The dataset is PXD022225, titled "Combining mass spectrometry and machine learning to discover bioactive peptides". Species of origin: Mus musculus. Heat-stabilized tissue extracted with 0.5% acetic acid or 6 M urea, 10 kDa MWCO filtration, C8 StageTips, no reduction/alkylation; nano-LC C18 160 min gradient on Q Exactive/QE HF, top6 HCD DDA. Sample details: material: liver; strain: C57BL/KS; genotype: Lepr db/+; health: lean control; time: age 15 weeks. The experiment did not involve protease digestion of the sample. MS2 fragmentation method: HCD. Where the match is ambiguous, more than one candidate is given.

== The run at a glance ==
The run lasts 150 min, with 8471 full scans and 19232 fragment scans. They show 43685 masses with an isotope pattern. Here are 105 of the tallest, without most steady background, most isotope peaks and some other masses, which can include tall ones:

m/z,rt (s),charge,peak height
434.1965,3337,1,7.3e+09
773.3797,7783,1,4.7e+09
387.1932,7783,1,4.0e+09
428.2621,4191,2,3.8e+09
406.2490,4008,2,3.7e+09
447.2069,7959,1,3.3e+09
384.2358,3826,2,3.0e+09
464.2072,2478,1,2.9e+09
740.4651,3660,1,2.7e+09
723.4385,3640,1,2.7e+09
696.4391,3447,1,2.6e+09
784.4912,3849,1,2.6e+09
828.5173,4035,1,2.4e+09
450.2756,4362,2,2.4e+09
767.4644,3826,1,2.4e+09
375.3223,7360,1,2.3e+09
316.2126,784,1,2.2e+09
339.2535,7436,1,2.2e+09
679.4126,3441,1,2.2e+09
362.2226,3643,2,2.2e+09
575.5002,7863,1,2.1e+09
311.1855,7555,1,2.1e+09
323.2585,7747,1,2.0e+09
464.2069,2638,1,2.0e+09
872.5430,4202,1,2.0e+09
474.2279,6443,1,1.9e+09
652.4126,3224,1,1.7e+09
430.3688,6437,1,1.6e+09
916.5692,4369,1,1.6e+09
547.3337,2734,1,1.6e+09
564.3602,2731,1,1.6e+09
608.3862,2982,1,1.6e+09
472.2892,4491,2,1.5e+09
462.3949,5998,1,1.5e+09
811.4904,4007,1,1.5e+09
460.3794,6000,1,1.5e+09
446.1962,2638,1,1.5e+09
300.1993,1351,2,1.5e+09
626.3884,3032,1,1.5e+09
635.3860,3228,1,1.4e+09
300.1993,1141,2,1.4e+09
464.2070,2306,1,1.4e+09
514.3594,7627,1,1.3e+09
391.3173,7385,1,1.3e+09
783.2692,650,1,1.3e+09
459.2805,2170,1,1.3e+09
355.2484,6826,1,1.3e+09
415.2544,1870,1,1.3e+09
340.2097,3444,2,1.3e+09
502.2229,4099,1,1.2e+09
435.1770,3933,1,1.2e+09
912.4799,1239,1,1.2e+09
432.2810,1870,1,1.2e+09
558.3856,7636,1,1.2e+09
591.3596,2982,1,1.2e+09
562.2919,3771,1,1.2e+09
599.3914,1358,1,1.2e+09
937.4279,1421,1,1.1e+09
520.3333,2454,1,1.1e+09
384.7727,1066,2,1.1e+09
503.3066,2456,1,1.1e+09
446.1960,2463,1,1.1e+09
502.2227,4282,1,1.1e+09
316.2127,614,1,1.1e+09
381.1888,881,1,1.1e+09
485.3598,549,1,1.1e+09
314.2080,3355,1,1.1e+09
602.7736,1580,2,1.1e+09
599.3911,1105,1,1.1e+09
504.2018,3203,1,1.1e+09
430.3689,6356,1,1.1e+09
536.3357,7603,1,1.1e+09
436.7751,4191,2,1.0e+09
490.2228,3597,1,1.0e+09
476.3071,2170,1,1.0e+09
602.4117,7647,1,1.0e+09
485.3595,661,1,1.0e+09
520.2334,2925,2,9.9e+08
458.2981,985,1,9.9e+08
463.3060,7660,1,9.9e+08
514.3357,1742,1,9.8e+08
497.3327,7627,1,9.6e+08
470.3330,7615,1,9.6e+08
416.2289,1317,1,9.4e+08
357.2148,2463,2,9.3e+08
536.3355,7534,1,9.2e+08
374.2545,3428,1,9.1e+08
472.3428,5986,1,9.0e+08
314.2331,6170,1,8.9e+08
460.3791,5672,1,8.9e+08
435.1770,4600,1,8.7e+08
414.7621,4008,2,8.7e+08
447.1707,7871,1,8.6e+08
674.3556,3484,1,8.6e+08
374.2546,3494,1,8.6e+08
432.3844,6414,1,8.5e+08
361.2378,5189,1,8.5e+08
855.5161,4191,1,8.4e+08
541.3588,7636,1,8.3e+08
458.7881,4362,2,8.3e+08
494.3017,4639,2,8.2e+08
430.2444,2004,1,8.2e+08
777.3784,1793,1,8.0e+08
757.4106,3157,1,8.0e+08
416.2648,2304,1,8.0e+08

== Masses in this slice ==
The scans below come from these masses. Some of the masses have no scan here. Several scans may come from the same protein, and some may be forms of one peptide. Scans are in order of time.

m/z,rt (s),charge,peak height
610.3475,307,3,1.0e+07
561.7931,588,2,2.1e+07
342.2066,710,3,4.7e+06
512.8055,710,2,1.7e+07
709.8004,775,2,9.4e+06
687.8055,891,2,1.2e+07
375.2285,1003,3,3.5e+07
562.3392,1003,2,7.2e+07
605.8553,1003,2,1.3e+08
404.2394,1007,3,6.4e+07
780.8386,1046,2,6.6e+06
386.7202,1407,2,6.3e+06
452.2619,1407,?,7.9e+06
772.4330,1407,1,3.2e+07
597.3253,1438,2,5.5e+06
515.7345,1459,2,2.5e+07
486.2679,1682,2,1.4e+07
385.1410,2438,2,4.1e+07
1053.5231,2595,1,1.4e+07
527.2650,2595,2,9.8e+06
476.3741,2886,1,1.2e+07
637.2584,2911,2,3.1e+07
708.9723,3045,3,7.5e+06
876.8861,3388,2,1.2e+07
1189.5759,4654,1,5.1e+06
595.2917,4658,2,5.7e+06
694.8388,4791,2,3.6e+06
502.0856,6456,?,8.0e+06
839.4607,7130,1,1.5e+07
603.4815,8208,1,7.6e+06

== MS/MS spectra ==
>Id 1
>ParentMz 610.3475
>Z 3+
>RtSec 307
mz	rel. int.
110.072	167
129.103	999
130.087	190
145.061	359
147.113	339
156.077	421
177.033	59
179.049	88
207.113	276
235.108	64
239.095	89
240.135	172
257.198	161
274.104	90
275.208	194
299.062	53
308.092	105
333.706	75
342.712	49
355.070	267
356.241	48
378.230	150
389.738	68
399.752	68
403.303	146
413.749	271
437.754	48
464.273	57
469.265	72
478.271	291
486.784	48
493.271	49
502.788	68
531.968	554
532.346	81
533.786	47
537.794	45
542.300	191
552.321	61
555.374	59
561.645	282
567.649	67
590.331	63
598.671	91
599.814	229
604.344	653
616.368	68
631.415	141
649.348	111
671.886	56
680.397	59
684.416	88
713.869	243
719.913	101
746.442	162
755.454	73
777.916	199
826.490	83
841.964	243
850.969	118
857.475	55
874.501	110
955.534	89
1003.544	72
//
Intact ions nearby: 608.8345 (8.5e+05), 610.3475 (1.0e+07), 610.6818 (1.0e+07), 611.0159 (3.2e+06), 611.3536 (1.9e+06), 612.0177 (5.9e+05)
Proposed peptides:
1) AKRAKEAAEQDVEKKK [near certain, 99%]
Assigned peaks: y1+ (147.113); y2+ (275.208); y3+ (403.303); y4+ (532.346); y5+ (631.415); y6+ (746.442); y7+ (874.501); y7++ (437.754); y8+ (1003.544); y9++ (537.794); b3+ (356.241); b5+ (555.374); b6+ (684.416); b6++ (342.712); b7+ (755.454); b7++ (378.230); b8+ (826.490); b8++ (413.749); b9+ (955.534); b9++ (478.271); b10++ (542.300); b11++ (599.814); b12++ (649.348); b13++ (713.869); b14++ (777.916); b15++ (841.964); y1-H2O+ (129.103); y1-NH3+ (130.087); y2-H2O+ (257.198); y7-NH3+ (857.475); y8-H2O++ (493.271); b6-H2O++ (333.706); b9-H2O++ (469.265); b10-NH3++ (533.786); precursor-H2O+++ (604.344)

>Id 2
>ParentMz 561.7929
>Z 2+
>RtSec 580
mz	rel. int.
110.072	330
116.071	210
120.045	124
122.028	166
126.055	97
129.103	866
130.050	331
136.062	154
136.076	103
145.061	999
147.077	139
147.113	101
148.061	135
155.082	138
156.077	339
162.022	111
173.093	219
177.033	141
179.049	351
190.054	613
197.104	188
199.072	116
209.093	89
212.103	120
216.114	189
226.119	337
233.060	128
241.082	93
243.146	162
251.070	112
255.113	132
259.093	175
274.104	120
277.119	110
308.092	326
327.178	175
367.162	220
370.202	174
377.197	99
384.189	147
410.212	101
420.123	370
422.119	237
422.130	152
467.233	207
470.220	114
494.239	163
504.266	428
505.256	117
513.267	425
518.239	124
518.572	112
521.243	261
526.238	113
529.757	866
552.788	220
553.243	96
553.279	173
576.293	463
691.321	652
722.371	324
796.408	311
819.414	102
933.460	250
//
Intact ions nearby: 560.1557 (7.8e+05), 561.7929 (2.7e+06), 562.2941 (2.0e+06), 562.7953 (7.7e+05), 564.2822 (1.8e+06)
Proposed peptides:
1) (ac)-AGRGGAARPNGP [very likely, 90%]
Assigned peaks: y1+ (116.071); y2+ (173.093); y4+ (384.189); y9+ (796.408); b3+ (327.178); b8++ (370.202); b11++ (504.266); y2-H2O+ (155.082); y4-NH3+ (367.162); b8-NH3+ (722.371); b9-NH3++ (410.212); b10-NH3+ (933.460); b10-NH3++ (467.233); precursor-H2O++ (552.788); precursor-NH3++ (553.279)

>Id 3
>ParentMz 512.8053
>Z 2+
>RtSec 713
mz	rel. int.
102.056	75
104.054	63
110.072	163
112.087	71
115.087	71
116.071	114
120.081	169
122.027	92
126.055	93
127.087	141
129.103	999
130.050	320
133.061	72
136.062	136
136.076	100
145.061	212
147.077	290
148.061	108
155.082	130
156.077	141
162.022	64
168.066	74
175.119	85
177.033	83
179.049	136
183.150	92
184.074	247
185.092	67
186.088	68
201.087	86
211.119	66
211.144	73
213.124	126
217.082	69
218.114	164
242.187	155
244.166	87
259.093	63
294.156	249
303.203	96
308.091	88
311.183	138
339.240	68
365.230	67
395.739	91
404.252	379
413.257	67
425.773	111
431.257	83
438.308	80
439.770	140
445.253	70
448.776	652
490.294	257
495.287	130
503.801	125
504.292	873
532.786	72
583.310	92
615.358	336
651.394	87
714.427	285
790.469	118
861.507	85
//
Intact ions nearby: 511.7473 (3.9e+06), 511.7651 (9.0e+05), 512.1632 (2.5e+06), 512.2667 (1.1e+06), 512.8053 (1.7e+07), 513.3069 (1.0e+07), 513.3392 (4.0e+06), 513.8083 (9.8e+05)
Proposed peptides:
1) GPRVGLARAQ [near certain, 99%]
Assigned peaks: y1+ (147.077); y2+ (218.114); y4+ (445.253); y6+ (615.358); y7+ (714.427); b2+ (155.082); b3+ (311.183); b7+ (651.394); b8++ (404.252); b9++ (439.770); y1-NH3+ (130.050); y2-NH3+ (201.087); b3-NH3+ (294.156); b8-NH3+ (790.469); b8-NH3++ (395.739); b9-NH3+ (861.507); b9-NH3++ (431.257); a2+ (127.087); precursor-H2O++ (503.801); precursor-NH3++ (504.292); imm(R-NH3) (112.087)

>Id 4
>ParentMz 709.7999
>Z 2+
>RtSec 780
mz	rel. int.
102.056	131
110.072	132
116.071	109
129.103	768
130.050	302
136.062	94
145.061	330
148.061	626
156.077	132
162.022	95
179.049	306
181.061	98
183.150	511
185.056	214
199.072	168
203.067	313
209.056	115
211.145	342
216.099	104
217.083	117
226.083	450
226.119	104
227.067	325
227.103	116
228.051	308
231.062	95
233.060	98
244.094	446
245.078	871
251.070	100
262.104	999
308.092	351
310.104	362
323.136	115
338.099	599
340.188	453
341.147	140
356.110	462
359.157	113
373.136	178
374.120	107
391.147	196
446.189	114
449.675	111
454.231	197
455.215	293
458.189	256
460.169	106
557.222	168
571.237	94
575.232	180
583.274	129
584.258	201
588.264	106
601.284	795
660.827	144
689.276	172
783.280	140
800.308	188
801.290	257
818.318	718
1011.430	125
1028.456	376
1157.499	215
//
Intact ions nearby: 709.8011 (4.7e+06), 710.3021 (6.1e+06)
Proposed peptides:
1) DDKSENEPIENE [near certain, 99%]
Assigned peaks: y1+ (148.061); y2+ (262.104); y3+ (391.147); y5+ (601.284); b2+ (231.062); b3+ (359.157); b4+ (446.189); b5+ (575.232); b6+ (689.276); b7+ (818.318); b8++ (458.189); b9+ (1028.456); b10+ (1157.499); y1-H2O+ (130.050); y2-H2O+ (244.094); y2-NH3+ (245.078); y3-H2O+ (373.136); y3-NH3+ (374.120); y5-H2O+ (583.274); y5-NH3+ (584.258); b3-H2O+ (341.147); b5-H2O+ (557.222); b7-H2O+ (800.308); b7-NH3+ (801.290); b8-NH3++ (449.675); b9-NH3+ (1011.430); a2+ (203.067); internal-PI-CO (183.150); internal-SE-H2O (199.072); internal-PI (211.145); internal-SE (217.083); internal-EP (227.103); internal-EPI (340.188); internal-NEPI (454.231); internal-SENE (460.169); imm(E) (102.056)

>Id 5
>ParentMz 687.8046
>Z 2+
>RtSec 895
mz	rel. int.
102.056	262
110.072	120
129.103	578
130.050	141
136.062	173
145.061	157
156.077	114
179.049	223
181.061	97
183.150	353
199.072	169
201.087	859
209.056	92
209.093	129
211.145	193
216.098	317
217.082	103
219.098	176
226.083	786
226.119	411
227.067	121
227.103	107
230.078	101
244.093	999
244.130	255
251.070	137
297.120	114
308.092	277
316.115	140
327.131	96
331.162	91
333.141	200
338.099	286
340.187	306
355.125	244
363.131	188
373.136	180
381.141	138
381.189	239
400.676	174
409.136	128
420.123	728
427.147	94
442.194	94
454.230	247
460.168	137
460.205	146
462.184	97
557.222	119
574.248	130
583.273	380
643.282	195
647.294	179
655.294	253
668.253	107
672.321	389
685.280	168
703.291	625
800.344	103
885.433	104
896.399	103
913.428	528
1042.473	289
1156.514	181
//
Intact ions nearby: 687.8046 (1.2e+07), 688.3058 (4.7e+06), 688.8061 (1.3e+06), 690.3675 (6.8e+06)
Proposed peptides:
1) DKSENEPIENEA [near certain, 99%]
Assigned peaks: y2+ (219.098); y3+ (333.141); y4+ (462.184); y6+ (672.321); b2+ (244.130); b3+ (331.162); b4+ (460.205); b5+ (574.248); b6+ (703.291); b7+ (800.344); b7++ (400.676); b8+ (913.428); b9+ (1042.473); b10+ (1156.514); b11++ (643.282); y2-H2O+ (201.087); y3-NH3+ (316.115); y6-NH3+ (655.294); b2-H2O+ (226.119); b2-NH3+ (227.103); b4-H2O+ (442.194); b5-NH3+ (557.222); b6-H2O+ (685.280); b8-NH3+ (896.399); a8+ (885.433); internal-EPI (340.187); internal-ENE-H2O (355.125); internal-ENE (373.136); internal-NEPI (454.230); internal-SENE (460.168); internal-PIENE (583.273); imm(E) (102.056)

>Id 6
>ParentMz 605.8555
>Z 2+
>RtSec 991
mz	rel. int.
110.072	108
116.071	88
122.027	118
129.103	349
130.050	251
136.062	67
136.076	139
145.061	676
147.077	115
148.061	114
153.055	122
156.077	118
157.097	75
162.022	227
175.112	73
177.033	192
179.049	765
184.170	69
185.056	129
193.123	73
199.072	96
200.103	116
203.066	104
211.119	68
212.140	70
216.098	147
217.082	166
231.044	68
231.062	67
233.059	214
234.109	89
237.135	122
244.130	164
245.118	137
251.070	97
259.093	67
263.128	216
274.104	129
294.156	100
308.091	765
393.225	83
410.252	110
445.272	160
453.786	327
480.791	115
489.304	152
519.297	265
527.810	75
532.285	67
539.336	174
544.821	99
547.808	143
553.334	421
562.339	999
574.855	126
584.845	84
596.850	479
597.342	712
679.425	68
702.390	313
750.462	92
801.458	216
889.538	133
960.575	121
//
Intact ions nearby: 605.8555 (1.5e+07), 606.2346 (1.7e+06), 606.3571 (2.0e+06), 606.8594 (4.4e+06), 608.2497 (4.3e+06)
Proposed peptides:
1) VGPRVGLARAQS [near certain, 99%]
Assigned peaks: y2+ (234.109); y5+ (532.285); y7+ (702.390); y8+ (801.458); y10++ (527.810); b2+ (157.097); b4+ (410.252); b7+ (679.425); b8+ (750.462); b9++ (453.786); b10++ (489.304); b11++ (553.334); y2-H2O+ (216.098); y2-NH3+ (217.082); y10-NH3++ (519.297); y11-NH3++ (547.808); b4-NH3+ (393.225); b9-NH3+ (889.538); b9-NH3++ (445.272); b10-NH3+ (960.575); b10-NH3++ (480.791); b11-NH3++ (544.821); a2+ (129.103); precursor-H2O++ (596.850); precursor-NH3++ (597.342); internal-AQ (200.103)

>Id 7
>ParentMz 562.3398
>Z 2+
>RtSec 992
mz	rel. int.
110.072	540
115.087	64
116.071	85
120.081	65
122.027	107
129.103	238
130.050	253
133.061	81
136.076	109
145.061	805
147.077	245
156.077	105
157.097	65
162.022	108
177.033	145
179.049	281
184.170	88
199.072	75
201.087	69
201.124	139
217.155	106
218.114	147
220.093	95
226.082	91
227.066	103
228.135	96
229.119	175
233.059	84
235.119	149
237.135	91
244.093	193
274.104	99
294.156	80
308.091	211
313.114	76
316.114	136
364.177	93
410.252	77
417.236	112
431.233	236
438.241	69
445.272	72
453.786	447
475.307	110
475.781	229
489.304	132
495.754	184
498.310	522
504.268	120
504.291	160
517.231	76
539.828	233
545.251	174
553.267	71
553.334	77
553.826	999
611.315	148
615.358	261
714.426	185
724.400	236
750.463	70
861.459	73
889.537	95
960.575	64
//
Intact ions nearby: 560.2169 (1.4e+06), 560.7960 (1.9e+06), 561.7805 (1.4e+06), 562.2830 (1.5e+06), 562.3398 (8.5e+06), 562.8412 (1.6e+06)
Compared with scan 6, this peptide measures about 87.03 Da lighter. Shared peaks include that scan's b2+, b4+, b8+, b9++ and b10++. Shifted by that mass: scan 6's y2+ to 147.077 (y1+ here), y7+ to 615.358 (y6+ here), y8+ to 714.426 (y7+ here).
Proposed peptides:
1) VGPRVGLARAQ [near certain, 99%]
Assigned peaks: y1+ (147.077); y2+ (218.114); y6+ (615.358); y7+ (714.426); b2+ (157.097); b4+ (410.252); b8+ (750.463); b9++ (453.786); b10++ (489.304); y1-NH3+ (130.050); y2-NH3+ (201.087); y9-NH3++ (475.781); y10-NH3++ (504.291); b9-NH3+ (889.537); b9-NH3++ (445.272); b10-NH3+ (960.575); a2+ (129.103); precursor-H2O++ (553.334); precursor-NH3++ (553.826)

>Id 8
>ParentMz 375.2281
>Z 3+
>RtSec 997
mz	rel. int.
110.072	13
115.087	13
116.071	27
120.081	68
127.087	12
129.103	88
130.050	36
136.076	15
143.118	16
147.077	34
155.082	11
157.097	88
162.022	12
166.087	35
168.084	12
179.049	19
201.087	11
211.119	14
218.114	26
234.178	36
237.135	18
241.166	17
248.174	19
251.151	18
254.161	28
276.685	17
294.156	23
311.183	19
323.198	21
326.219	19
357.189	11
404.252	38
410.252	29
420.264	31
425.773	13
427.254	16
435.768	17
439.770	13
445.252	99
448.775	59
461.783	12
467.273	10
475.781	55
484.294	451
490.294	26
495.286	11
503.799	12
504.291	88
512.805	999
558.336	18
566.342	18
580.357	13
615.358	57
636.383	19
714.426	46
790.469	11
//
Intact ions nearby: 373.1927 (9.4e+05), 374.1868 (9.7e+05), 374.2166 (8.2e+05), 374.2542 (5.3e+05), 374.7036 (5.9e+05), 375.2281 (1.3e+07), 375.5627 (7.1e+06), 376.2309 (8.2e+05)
Same neutral mass as scan 7, at another charge and at about the same time. Recurring here: scan 7's b2+, b4+, y1+, y2+, y6+ and y7+.
Proposed peptides:
1) VGPRVGLARAQ [near certain, 99%]
Assigned peaks: y1+ (147.077); y2+ (218.114); y4+ (445.252); y5+ (558.336); y6+ (615.358); y7+ (714.426); y8++ (435.768); y9++ (484.294); y9+++ (323.198); y10++ (512.805); b2+ (157.097); b4+ (410.252); b6+ (566.342); y1-NH3+ (130.050); y2-NH3+ (201.087); y3-NH3+ (357.189); y8-NH3++ (427.254); y9-NH3++ (475.781); y10-NH3++ (504.291); a2+ (129.103); internal-GP-CO (127.087); internal-GP (155.082); internal-PR (254.161); internal-GPR (311.183)

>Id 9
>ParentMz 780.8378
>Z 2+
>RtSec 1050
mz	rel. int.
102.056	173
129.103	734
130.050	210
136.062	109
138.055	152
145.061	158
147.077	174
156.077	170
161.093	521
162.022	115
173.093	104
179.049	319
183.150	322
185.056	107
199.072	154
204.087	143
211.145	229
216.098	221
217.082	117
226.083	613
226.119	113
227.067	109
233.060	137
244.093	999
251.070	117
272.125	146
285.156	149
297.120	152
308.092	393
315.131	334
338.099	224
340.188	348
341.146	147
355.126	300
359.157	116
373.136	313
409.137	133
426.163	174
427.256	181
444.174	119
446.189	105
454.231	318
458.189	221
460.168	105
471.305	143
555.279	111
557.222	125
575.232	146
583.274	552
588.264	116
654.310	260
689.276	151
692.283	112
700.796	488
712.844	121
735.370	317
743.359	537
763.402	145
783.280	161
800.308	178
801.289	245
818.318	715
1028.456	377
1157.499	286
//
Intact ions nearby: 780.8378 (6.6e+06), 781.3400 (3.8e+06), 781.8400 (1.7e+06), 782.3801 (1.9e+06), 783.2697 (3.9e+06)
Against scan 4, the neutral mass is about 142.08 Da heavier. Recurring here: that scan's b3+, b4+, b5+, b6+, b7+, b8++, b9+ and b10+. Moved by the same mass: that scan's y5+ to 743.359 (y7+ here).
Proposed peptides:
1) DDKSENEPIENEAA [near certain, 99%]
Assigned peaks: y2+ (161.093); y7+ (743.359); b3+ (359.157); b4+ (446.189); b5+ (575.232); b6+ (689.276); b7+ (818.318); b8++ (458.189); b9+ (1028.456); b10+ (1157.499); b12++ (700.796); y3-H2O+ (272.125); b3-H2O+ (341.146); b5-H2O+ (557.222); b7-H2O+ (800.308); b7-NH3+ (801.289); b12-NH3++ (692.283); internal-NEA-H2O (297.120); internal-NEA (315.131); internal-EPI (340.188); internal-ENE-H2O (355.126); internal-ENE (373.136); internal-ENEA (444.174); internal-NEPI (454.231); internal-SENE (460.168); internal-PIENE (583.274); internal-PIENEA (654.310); imm(E) (102.056)

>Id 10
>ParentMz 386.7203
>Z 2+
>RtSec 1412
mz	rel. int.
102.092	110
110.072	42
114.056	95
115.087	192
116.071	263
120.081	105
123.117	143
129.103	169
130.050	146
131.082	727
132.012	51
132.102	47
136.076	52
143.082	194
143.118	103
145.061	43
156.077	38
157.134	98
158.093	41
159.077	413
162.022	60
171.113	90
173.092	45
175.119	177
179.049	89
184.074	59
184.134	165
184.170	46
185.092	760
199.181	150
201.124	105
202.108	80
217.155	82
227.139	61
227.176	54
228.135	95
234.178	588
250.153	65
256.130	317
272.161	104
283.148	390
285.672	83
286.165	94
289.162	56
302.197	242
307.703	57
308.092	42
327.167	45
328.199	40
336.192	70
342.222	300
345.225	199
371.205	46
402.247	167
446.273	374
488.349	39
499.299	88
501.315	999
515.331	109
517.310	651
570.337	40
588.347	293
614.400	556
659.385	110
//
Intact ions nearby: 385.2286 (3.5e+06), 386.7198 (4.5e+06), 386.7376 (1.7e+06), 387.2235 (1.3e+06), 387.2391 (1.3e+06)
Proposed peptides:
1) (ac)-AAAATGLR [very likely, 95%]
Assigned peaks: y1+ (175.119); y3+ (345.225); y4+ (446.273); y5+ (517.310); y6+ (588.347); y7+ (659.385); b1+ (114.056); b2+ (185.092); b3+ (256.130); b4+ (327.167); y1-NH3+ (158.093); y3-NH3+ (328.199); y5-H2O+ (499.299); y5-H2O++ (250.153); y6-H2O+ (570.337); y6-H2O++ (285.672); y6-NH3++ (286.165); a3+ (228.135); internal-TGL (272.161)

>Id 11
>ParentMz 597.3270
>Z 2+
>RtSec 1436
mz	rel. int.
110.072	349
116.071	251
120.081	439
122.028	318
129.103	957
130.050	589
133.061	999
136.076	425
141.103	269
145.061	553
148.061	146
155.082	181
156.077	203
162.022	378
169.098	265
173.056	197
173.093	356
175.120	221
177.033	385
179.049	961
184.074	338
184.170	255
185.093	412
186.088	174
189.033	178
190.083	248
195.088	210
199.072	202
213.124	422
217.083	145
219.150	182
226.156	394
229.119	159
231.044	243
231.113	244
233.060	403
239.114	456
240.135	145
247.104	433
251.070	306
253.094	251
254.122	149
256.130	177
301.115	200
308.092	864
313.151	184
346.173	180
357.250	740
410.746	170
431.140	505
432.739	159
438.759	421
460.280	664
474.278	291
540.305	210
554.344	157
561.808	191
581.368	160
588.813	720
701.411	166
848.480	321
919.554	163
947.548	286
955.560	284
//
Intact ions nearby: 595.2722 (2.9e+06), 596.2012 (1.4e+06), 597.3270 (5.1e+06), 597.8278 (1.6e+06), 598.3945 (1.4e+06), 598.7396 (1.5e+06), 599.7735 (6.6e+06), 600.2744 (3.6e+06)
Proposed peptides: unassigned

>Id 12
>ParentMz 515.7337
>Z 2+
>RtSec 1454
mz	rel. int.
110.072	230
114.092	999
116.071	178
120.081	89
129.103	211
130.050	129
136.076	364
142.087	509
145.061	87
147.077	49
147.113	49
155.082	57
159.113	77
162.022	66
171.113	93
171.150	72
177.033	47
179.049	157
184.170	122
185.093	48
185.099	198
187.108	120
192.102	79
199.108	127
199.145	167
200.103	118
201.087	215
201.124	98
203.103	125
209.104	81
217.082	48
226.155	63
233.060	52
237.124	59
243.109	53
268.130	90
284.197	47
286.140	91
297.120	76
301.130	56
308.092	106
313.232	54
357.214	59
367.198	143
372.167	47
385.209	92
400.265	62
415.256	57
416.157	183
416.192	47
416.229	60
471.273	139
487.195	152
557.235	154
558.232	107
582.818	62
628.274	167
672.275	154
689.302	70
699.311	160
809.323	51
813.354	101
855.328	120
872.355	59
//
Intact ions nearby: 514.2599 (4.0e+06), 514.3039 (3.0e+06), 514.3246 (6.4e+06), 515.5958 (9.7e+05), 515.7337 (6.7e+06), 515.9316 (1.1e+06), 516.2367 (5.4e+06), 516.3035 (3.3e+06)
Proposed peptides:
1) (ac)-VDYHAANQA [likely, 80%]
Assigned peaks: b1+ (142.087); b4+ (557.235); b5+ (628.274); b6+ (699.311); b7+ (813.354); y2-H2O+ (200.103); y2-NH3+ (201.087); y8-NH3+ (872.355); a1+ (114.092); internal-YHA (372.167); internal-DYH (416.157); internal-DYHA (487.195); imm(H) (110.072); imm(Y) (136.076)

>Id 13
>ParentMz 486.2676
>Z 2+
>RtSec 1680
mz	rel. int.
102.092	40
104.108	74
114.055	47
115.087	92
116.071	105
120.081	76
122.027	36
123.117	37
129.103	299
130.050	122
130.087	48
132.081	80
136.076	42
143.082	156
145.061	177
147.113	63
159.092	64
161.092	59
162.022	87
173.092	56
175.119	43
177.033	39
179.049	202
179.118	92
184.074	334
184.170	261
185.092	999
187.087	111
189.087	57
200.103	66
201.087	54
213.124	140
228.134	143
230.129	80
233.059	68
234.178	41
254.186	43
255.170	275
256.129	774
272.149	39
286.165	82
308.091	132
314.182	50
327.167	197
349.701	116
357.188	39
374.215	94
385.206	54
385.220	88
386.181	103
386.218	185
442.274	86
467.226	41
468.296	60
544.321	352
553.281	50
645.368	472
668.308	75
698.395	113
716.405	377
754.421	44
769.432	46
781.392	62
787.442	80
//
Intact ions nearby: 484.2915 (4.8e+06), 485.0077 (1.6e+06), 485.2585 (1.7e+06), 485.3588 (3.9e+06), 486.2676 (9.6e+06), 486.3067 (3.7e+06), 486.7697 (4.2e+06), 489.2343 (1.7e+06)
Compared with scan 10, the neutral mass is about 199.09 Da heavier. The peaks in common include scan 10's b1+, b2+, b3+ and b4+. Moved by the same mass: scan 10's y1+ to 374.215 (y3+ here), y3+ to 544.321 (y5+ here), y4+ to 645.368 (y6+ here), y5+ to 716.405 (y7+ here), y6+ to 787.442 (y8+ here).
Proposed peptides:
1) (ac)-AAAATGLRQA [near certain, 99%]
Assigned peaks: y3+ (374.215); y5+ (544.321); y6+ (645.368); y7+ (716.405); y8+ (787.442); b1+ (114.055); b2+ (185.092); b3+ (256.129); b4+ (327.167); b8+ (754.421); y2-H2O+ (200.103); y2-NH3+ (201.087); y3-NH3+ (357.188); y6-H2O++ (314.182); y7-H2O+ (698.395); y7-H2O++ (349.701); y8-H2O+ (769.432); y8-H2O++ (385.220); b6-H2O+ (467.226); a3+ (228.134); internal-AA-CO (115.087); internal-AA (143.082); internal-AT (173.092)

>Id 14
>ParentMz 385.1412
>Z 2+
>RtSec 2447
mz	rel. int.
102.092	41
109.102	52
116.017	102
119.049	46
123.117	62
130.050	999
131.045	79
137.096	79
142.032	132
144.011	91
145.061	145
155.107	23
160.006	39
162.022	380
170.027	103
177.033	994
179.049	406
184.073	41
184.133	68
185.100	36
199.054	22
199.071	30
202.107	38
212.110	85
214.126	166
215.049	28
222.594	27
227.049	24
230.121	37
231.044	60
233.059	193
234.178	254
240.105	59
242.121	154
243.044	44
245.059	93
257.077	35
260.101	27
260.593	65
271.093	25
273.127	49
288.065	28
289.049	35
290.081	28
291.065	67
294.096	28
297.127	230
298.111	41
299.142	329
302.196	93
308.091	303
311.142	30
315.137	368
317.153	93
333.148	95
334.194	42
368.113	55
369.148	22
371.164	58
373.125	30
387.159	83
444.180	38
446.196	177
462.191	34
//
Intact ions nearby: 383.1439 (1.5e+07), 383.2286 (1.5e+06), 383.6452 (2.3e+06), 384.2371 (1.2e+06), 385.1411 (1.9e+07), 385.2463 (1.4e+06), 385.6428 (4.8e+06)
Proposed peptides: no confident match

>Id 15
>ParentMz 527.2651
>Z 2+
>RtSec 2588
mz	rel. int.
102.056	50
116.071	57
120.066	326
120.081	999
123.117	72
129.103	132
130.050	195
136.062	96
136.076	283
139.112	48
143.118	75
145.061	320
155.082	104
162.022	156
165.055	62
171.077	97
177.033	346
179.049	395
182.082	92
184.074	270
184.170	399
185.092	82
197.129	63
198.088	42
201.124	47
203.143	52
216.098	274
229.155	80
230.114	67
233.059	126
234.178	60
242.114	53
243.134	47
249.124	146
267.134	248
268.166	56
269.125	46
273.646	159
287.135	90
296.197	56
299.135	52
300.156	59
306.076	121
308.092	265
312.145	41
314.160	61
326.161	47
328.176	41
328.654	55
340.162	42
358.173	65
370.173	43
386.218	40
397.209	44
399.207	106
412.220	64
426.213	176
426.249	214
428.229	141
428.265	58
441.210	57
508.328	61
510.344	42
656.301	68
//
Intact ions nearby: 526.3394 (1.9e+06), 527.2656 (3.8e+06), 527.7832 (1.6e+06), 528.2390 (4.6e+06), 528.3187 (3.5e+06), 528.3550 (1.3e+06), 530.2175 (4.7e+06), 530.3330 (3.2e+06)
Proposed peptides:
1) SGAAATQSLFT [near certain, 99%]
Assigned peaks: y1+ (120.066); y2+ (267.134); b2+ (145.061); b3+ (216.098); b4+ (287.135); b5+ (358.173); y1-H2O+ (102.056); y2-H2O+ (249.124); b3-H2O+ (198.088); b4-H2O+ (269.125); b5-H2O+ (340.162); b6-H2O+ (441.210); b8-H2O+ (656.301); imm(F) (120.081)

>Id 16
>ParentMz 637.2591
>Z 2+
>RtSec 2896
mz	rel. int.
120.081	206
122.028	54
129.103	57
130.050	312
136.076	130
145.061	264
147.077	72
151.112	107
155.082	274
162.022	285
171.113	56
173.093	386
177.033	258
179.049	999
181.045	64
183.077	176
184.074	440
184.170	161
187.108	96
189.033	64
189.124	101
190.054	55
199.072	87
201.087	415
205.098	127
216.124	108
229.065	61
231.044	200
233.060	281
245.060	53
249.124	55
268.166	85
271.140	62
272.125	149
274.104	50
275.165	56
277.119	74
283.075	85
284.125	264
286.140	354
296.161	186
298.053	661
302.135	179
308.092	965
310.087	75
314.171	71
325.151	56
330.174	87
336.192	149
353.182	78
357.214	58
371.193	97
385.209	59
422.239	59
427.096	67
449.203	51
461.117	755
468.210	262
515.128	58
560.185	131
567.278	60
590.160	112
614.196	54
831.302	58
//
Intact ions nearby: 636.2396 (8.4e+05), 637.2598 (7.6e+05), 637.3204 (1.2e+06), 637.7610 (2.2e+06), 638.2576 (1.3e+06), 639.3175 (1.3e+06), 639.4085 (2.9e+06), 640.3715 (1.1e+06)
Proposed peptides:
1) TPSVCM(ox)CLIMGC [toss-up, 50%]
2) TPSVCMCLIM(ox)GC [long shot, 5%]
The site of the modification is ambiguous.
Assigned peaks under the best match: y1+ (122.028); y2+ (179.049); y3+ (310.087); b3+ (286.140); b4+ (385.209); a2+ (171.113); a4+ (357.214)

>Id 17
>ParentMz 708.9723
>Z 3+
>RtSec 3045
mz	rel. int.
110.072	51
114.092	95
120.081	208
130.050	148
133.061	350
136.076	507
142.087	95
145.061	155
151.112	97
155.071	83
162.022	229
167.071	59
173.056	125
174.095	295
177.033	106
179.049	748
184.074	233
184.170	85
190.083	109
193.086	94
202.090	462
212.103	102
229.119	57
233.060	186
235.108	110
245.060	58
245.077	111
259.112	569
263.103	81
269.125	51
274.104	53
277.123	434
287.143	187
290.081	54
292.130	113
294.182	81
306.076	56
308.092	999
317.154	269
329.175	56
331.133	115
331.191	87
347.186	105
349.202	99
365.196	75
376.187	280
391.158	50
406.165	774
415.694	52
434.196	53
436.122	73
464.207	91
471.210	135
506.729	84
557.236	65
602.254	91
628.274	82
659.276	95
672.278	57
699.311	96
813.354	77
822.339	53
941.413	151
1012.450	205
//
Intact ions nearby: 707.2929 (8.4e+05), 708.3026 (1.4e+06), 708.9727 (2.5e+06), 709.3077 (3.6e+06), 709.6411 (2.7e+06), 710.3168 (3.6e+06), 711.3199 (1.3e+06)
Proposed peptides:
1) (ac)-VDYHAANQAYQYGPNSGGGN [near certain, 99%]
Assigned peaks: y1+ (133.061); y2+ (190.083); y5+ (391.158); y7+ (602.254); y8+ (659.276); y9+ (822.339); b1+ (142.087); b4+ (557.236); b5+ (628.274); b6+ (699.311); b7+ (813.354); b8+ (941.413); b8++ (471.210); b9+ (1012.450); b9++ (506.729); y2-NH3+ (173.056); a1+ (114.092); a2+ (229.119); internal-GPN (269.125); imm(H) (110.072); imm(Y) (136.076)

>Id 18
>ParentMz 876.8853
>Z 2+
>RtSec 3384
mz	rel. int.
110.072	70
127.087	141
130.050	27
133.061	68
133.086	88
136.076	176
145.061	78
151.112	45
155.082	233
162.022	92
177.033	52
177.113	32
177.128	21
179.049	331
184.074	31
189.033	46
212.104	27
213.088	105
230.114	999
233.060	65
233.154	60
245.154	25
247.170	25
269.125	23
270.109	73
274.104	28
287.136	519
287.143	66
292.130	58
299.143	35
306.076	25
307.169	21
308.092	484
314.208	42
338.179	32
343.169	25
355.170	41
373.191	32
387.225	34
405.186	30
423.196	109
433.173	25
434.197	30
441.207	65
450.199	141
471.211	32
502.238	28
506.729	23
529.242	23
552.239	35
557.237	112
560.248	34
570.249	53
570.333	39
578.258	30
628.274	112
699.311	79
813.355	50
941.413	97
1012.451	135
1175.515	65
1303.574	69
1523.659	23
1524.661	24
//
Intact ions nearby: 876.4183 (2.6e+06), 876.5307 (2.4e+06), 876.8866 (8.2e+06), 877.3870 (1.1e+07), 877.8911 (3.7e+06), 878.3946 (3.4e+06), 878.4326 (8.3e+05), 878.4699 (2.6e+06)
Against scan 17, this peptide measures about 372.14 Da lighter. The peaks in common include scan 17's b5+, b6+, b7+, b8+, b8++, b9+, b9++ and y1+. Moved by the same mass: scan 17's y7+ to 230.114 (y2+ here), y8+ to 287.136 (y3+ here), y9+ to 450.199 (y4+ here).
Proposed peptides:
1) (ac)-VDYHAANQAYQYGPN [near certain, 99%]
Assigned peaks: y1+ (133.061); y2+ (230.114); y3+ (287.136); y4+ (450.199); y5+ (578.258); b4+ (557.237); b5+ (628.274); b6+ (699.311); b7+ (813.355); b8+ (941.413); b8++ (471.211); b9+ (1012.451); b9++ (506.729); b10+ (1175.515); b11+ (1303.574); b13+ (1523.659); y2-H2O+ (212.104); y2-NH3+ (213.088); y3-H2O+ (269.125); y3-NH3+ (270.109); y4-NH3+ (433.173); a4+ (529.242); internal-GP-CO (127.087); internal-GP (155.082); internal-YQ (292.130); imm(H) (110.072); imm(Y) (136.076); b13+ iso1 (1524.661)

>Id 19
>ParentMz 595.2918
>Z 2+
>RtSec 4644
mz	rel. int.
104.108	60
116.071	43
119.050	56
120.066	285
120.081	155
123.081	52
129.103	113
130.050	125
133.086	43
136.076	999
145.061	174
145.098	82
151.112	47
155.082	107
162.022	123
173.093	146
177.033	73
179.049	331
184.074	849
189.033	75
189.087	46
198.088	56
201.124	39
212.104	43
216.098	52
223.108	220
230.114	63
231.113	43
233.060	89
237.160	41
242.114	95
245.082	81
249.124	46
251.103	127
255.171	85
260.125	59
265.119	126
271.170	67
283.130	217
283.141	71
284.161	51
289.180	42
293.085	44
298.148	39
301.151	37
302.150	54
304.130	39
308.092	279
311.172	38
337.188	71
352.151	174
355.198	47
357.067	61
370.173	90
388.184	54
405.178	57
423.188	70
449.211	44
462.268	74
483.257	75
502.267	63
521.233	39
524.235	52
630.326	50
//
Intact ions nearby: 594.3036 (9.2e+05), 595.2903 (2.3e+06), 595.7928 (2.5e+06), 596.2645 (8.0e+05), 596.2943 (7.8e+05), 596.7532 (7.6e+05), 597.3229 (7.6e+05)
Proposed peptides:
1) ATQSLFTASYT [very likely, 95%]
Assigned peaks: y1+ (120.066); y2+ (283.130); b2+ (173.093); b3+ (301.151); b4+ (388.184); y2-H2O+ (265.119); y3-H2O+ (352.151); y4-H2O+ (423.188); y5-H2O+ (524.235); b2-H2O+ (155.082); b3-H2O+ (283.141); b4-H2O+ (370.173); b5-H2O+ (483.257); b6-H2O+ (630.326); a2+ (145.098); internal-TAS-H2O (242.114); internal-TAS (260.125); imm(F) (120.081); imm(Y) (136.076)

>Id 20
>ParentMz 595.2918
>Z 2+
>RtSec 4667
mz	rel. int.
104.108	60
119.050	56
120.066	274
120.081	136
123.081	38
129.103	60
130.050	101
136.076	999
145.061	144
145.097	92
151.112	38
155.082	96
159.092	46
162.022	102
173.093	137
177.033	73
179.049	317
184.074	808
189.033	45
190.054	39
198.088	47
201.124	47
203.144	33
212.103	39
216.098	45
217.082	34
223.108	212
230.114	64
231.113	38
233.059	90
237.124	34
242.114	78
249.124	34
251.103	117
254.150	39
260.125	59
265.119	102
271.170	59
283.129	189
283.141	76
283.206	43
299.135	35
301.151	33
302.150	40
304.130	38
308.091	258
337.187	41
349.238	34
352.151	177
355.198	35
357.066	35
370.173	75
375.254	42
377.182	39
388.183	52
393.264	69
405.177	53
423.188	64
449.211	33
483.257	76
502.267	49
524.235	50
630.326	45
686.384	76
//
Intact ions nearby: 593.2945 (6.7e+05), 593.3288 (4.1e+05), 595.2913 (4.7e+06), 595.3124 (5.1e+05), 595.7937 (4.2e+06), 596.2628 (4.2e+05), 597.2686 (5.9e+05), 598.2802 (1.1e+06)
The same precursor as scan 19 and at about the same time. Shared peaks include scan 19's b2+, b3+, b4+, y1+ and y2+.
Proposed peptides:
1) ATQSLFTASYT [very likely, 95%]
Assigned peaks: y1+ (120.066); y2+ (283.129); b2+ (173.093); b3+ (301.151); b4+ (388.183); y2-H2O+ (265.119); y3-H2O+ (352.151); y4-H2O+ (423.188); y5-H2O+ (524.235); b2-H2O+ (155.082); b3-H2O+ (283.141); b4-H2O+ (370.173); b5-H2O+ (483.257); b6-H2O+ (630.326); a2+ (145.097); internal-QS-H2O (198.088); internal-SL (201.124); internal-TQ-H2O (212.103); internal-QS (216.098); internal-SY-CO (223.108); internal-TQ (230.114); internal-FT-H2O (231.113); internal-TAS-H2O (242.114); internal-FT (249.124); internal-SY (251.103); internal-TAS (260.125); imm(F) (120.081); imm(Y) (136.076)

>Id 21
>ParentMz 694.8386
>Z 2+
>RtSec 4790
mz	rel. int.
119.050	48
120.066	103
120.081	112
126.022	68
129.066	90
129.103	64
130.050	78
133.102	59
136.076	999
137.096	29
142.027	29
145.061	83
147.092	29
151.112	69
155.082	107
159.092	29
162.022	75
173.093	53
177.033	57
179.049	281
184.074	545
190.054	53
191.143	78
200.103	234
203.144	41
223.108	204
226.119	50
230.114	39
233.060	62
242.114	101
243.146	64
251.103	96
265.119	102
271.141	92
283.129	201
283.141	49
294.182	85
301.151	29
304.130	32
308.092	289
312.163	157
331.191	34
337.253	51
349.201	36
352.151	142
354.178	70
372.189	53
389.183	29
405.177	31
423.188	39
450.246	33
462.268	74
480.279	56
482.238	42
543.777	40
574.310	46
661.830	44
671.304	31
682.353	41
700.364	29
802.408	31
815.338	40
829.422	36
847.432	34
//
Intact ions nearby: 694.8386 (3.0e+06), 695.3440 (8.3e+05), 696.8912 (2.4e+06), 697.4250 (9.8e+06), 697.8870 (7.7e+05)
Relative to scan 19, the neutral mass is about 199.09 Da heavier. Shared peaks include that scan's y1+ and y2+. Moved by the same mass: that scan's b2+ to 372.189 (b5+ here).
Proposed peptides:
1) GAAATQSLFTASYT [near certain, 99%]
Assigned peaks: y1+ (120.066); y2+ (283.129); b2+ (129.066); b3+ (200.103); b4+ (271.141); b5+ (372.189); b8+ (700.364); b9+ (847.432); y2-H2O+ (265.119); y3-H2O+ (352.151); y4-H2O+ (423.188); y6-H2O+ (671.304); b5-H2O+ (354.178); b6-H2O+ (482.238); b8-H2O+ (682.353); b9-H2O+ (829.422); a4+ (243.146); internal-AT-H2O (155.082); internal-AT (173.093); internal-SY-CO (223.108); internal-TQ (230.114); internal-SY (251.103); internal-ATQ-H2O (283.141); internal-ATQ (301.151); imm(F) (120.081); imm(Y) (136.076)

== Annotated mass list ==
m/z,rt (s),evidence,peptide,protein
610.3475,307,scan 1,AKRAKEAAEQDVEKKK,Rpl13
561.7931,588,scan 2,(ac)-AGRGGAARPNGP,Rab5c
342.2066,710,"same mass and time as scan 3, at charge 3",GPRVGLARAQ,Napsa
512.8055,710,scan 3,GPRVGLARAQ,Napsa
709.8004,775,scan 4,DDKSENEPIENE,Suclg2
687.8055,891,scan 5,DKSENEPIENEA,Suclg2
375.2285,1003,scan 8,VGPRVGLARAQ,Napsa
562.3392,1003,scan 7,VGPRVGLARAQ,Napsa
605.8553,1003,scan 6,VGPRVGLARAQS,Napsa
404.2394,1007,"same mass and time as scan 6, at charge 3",VGPRVGLARAQS,Napsa
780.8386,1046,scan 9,DDKSENEPIENEAA,Suclg2
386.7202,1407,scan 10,(ac)-AAAATGLR,Ndufa6
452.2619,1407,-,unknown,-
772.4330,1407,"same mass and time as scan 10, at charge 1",(ac)-AAAATGLR,Ndufa6
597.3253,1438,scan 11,unknown,-
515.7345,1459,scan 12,(ac)-VDYHAANQA (uncertain),"Actn4, if the peptide is right"
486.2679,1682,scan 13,(ac)-AAAATGLRQA,Ndufa6
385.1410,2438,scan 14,unknown,-
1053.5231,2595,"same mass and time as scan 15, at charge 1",SGAAATQSLFT,Aldob
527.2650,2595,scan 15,SGAAATQSLFT,Aldob
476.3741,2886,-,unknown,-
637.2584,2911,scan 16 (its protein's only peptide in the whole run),TPSVCM(ox)CLIMGC (uncertain),"Or5b109, if the peptide is right (rests on one peptide)"
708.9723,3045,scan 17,(ac)-VDYHAANQAYQYGPNSGGGN,Actn4
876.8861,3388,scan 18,(ac)-VDYHAANQAYQYGPN,Actn4
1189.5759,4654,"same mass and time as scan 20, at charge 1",ATQSLFTASYT,Aldob
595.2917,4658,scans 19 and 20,ATQSLFTASYT,Aldob
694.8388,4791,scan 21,GAAATQSLFTASYT,Aldob
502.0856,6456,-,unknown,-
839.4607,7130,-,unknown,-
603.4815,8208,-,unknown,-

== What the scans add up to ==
- Scans 3, 6, 7 and 8: 3 peptides of Napsin-A (Napsa, O09043). These scans cover residues 387-398 of its 419 residues.
- Scans 4, 5 and 9: 3 peptides of Succinate--CoA ligase [GDP-forming] subunit beta, mitochondrial (Suclg2, Q9Z2I8). These scans cover residues 278-291 of its 433 residues.
- Scans 10 and 13: 2 peptides of NADH dehydrogenase [ubiquinone] 1 alpha subcomplex subunit 6 (Ndufa6, Q9CQZ5). These scans cover residues 2-11 of its 131 residues.
- Scans 15, 19, 20 and 21: 3 peptides of Fructose-bisphosphate aldolase B (Aldob, Q91Y97). These scans cover residues 349-363 of its 364 residues.
- Scans 17 and 18: 2 peptides of Alpha-actinin-4 (Actn4, P57780). These scans cover residues 2-21 of its 912 residues. Scan 12 may belong here too.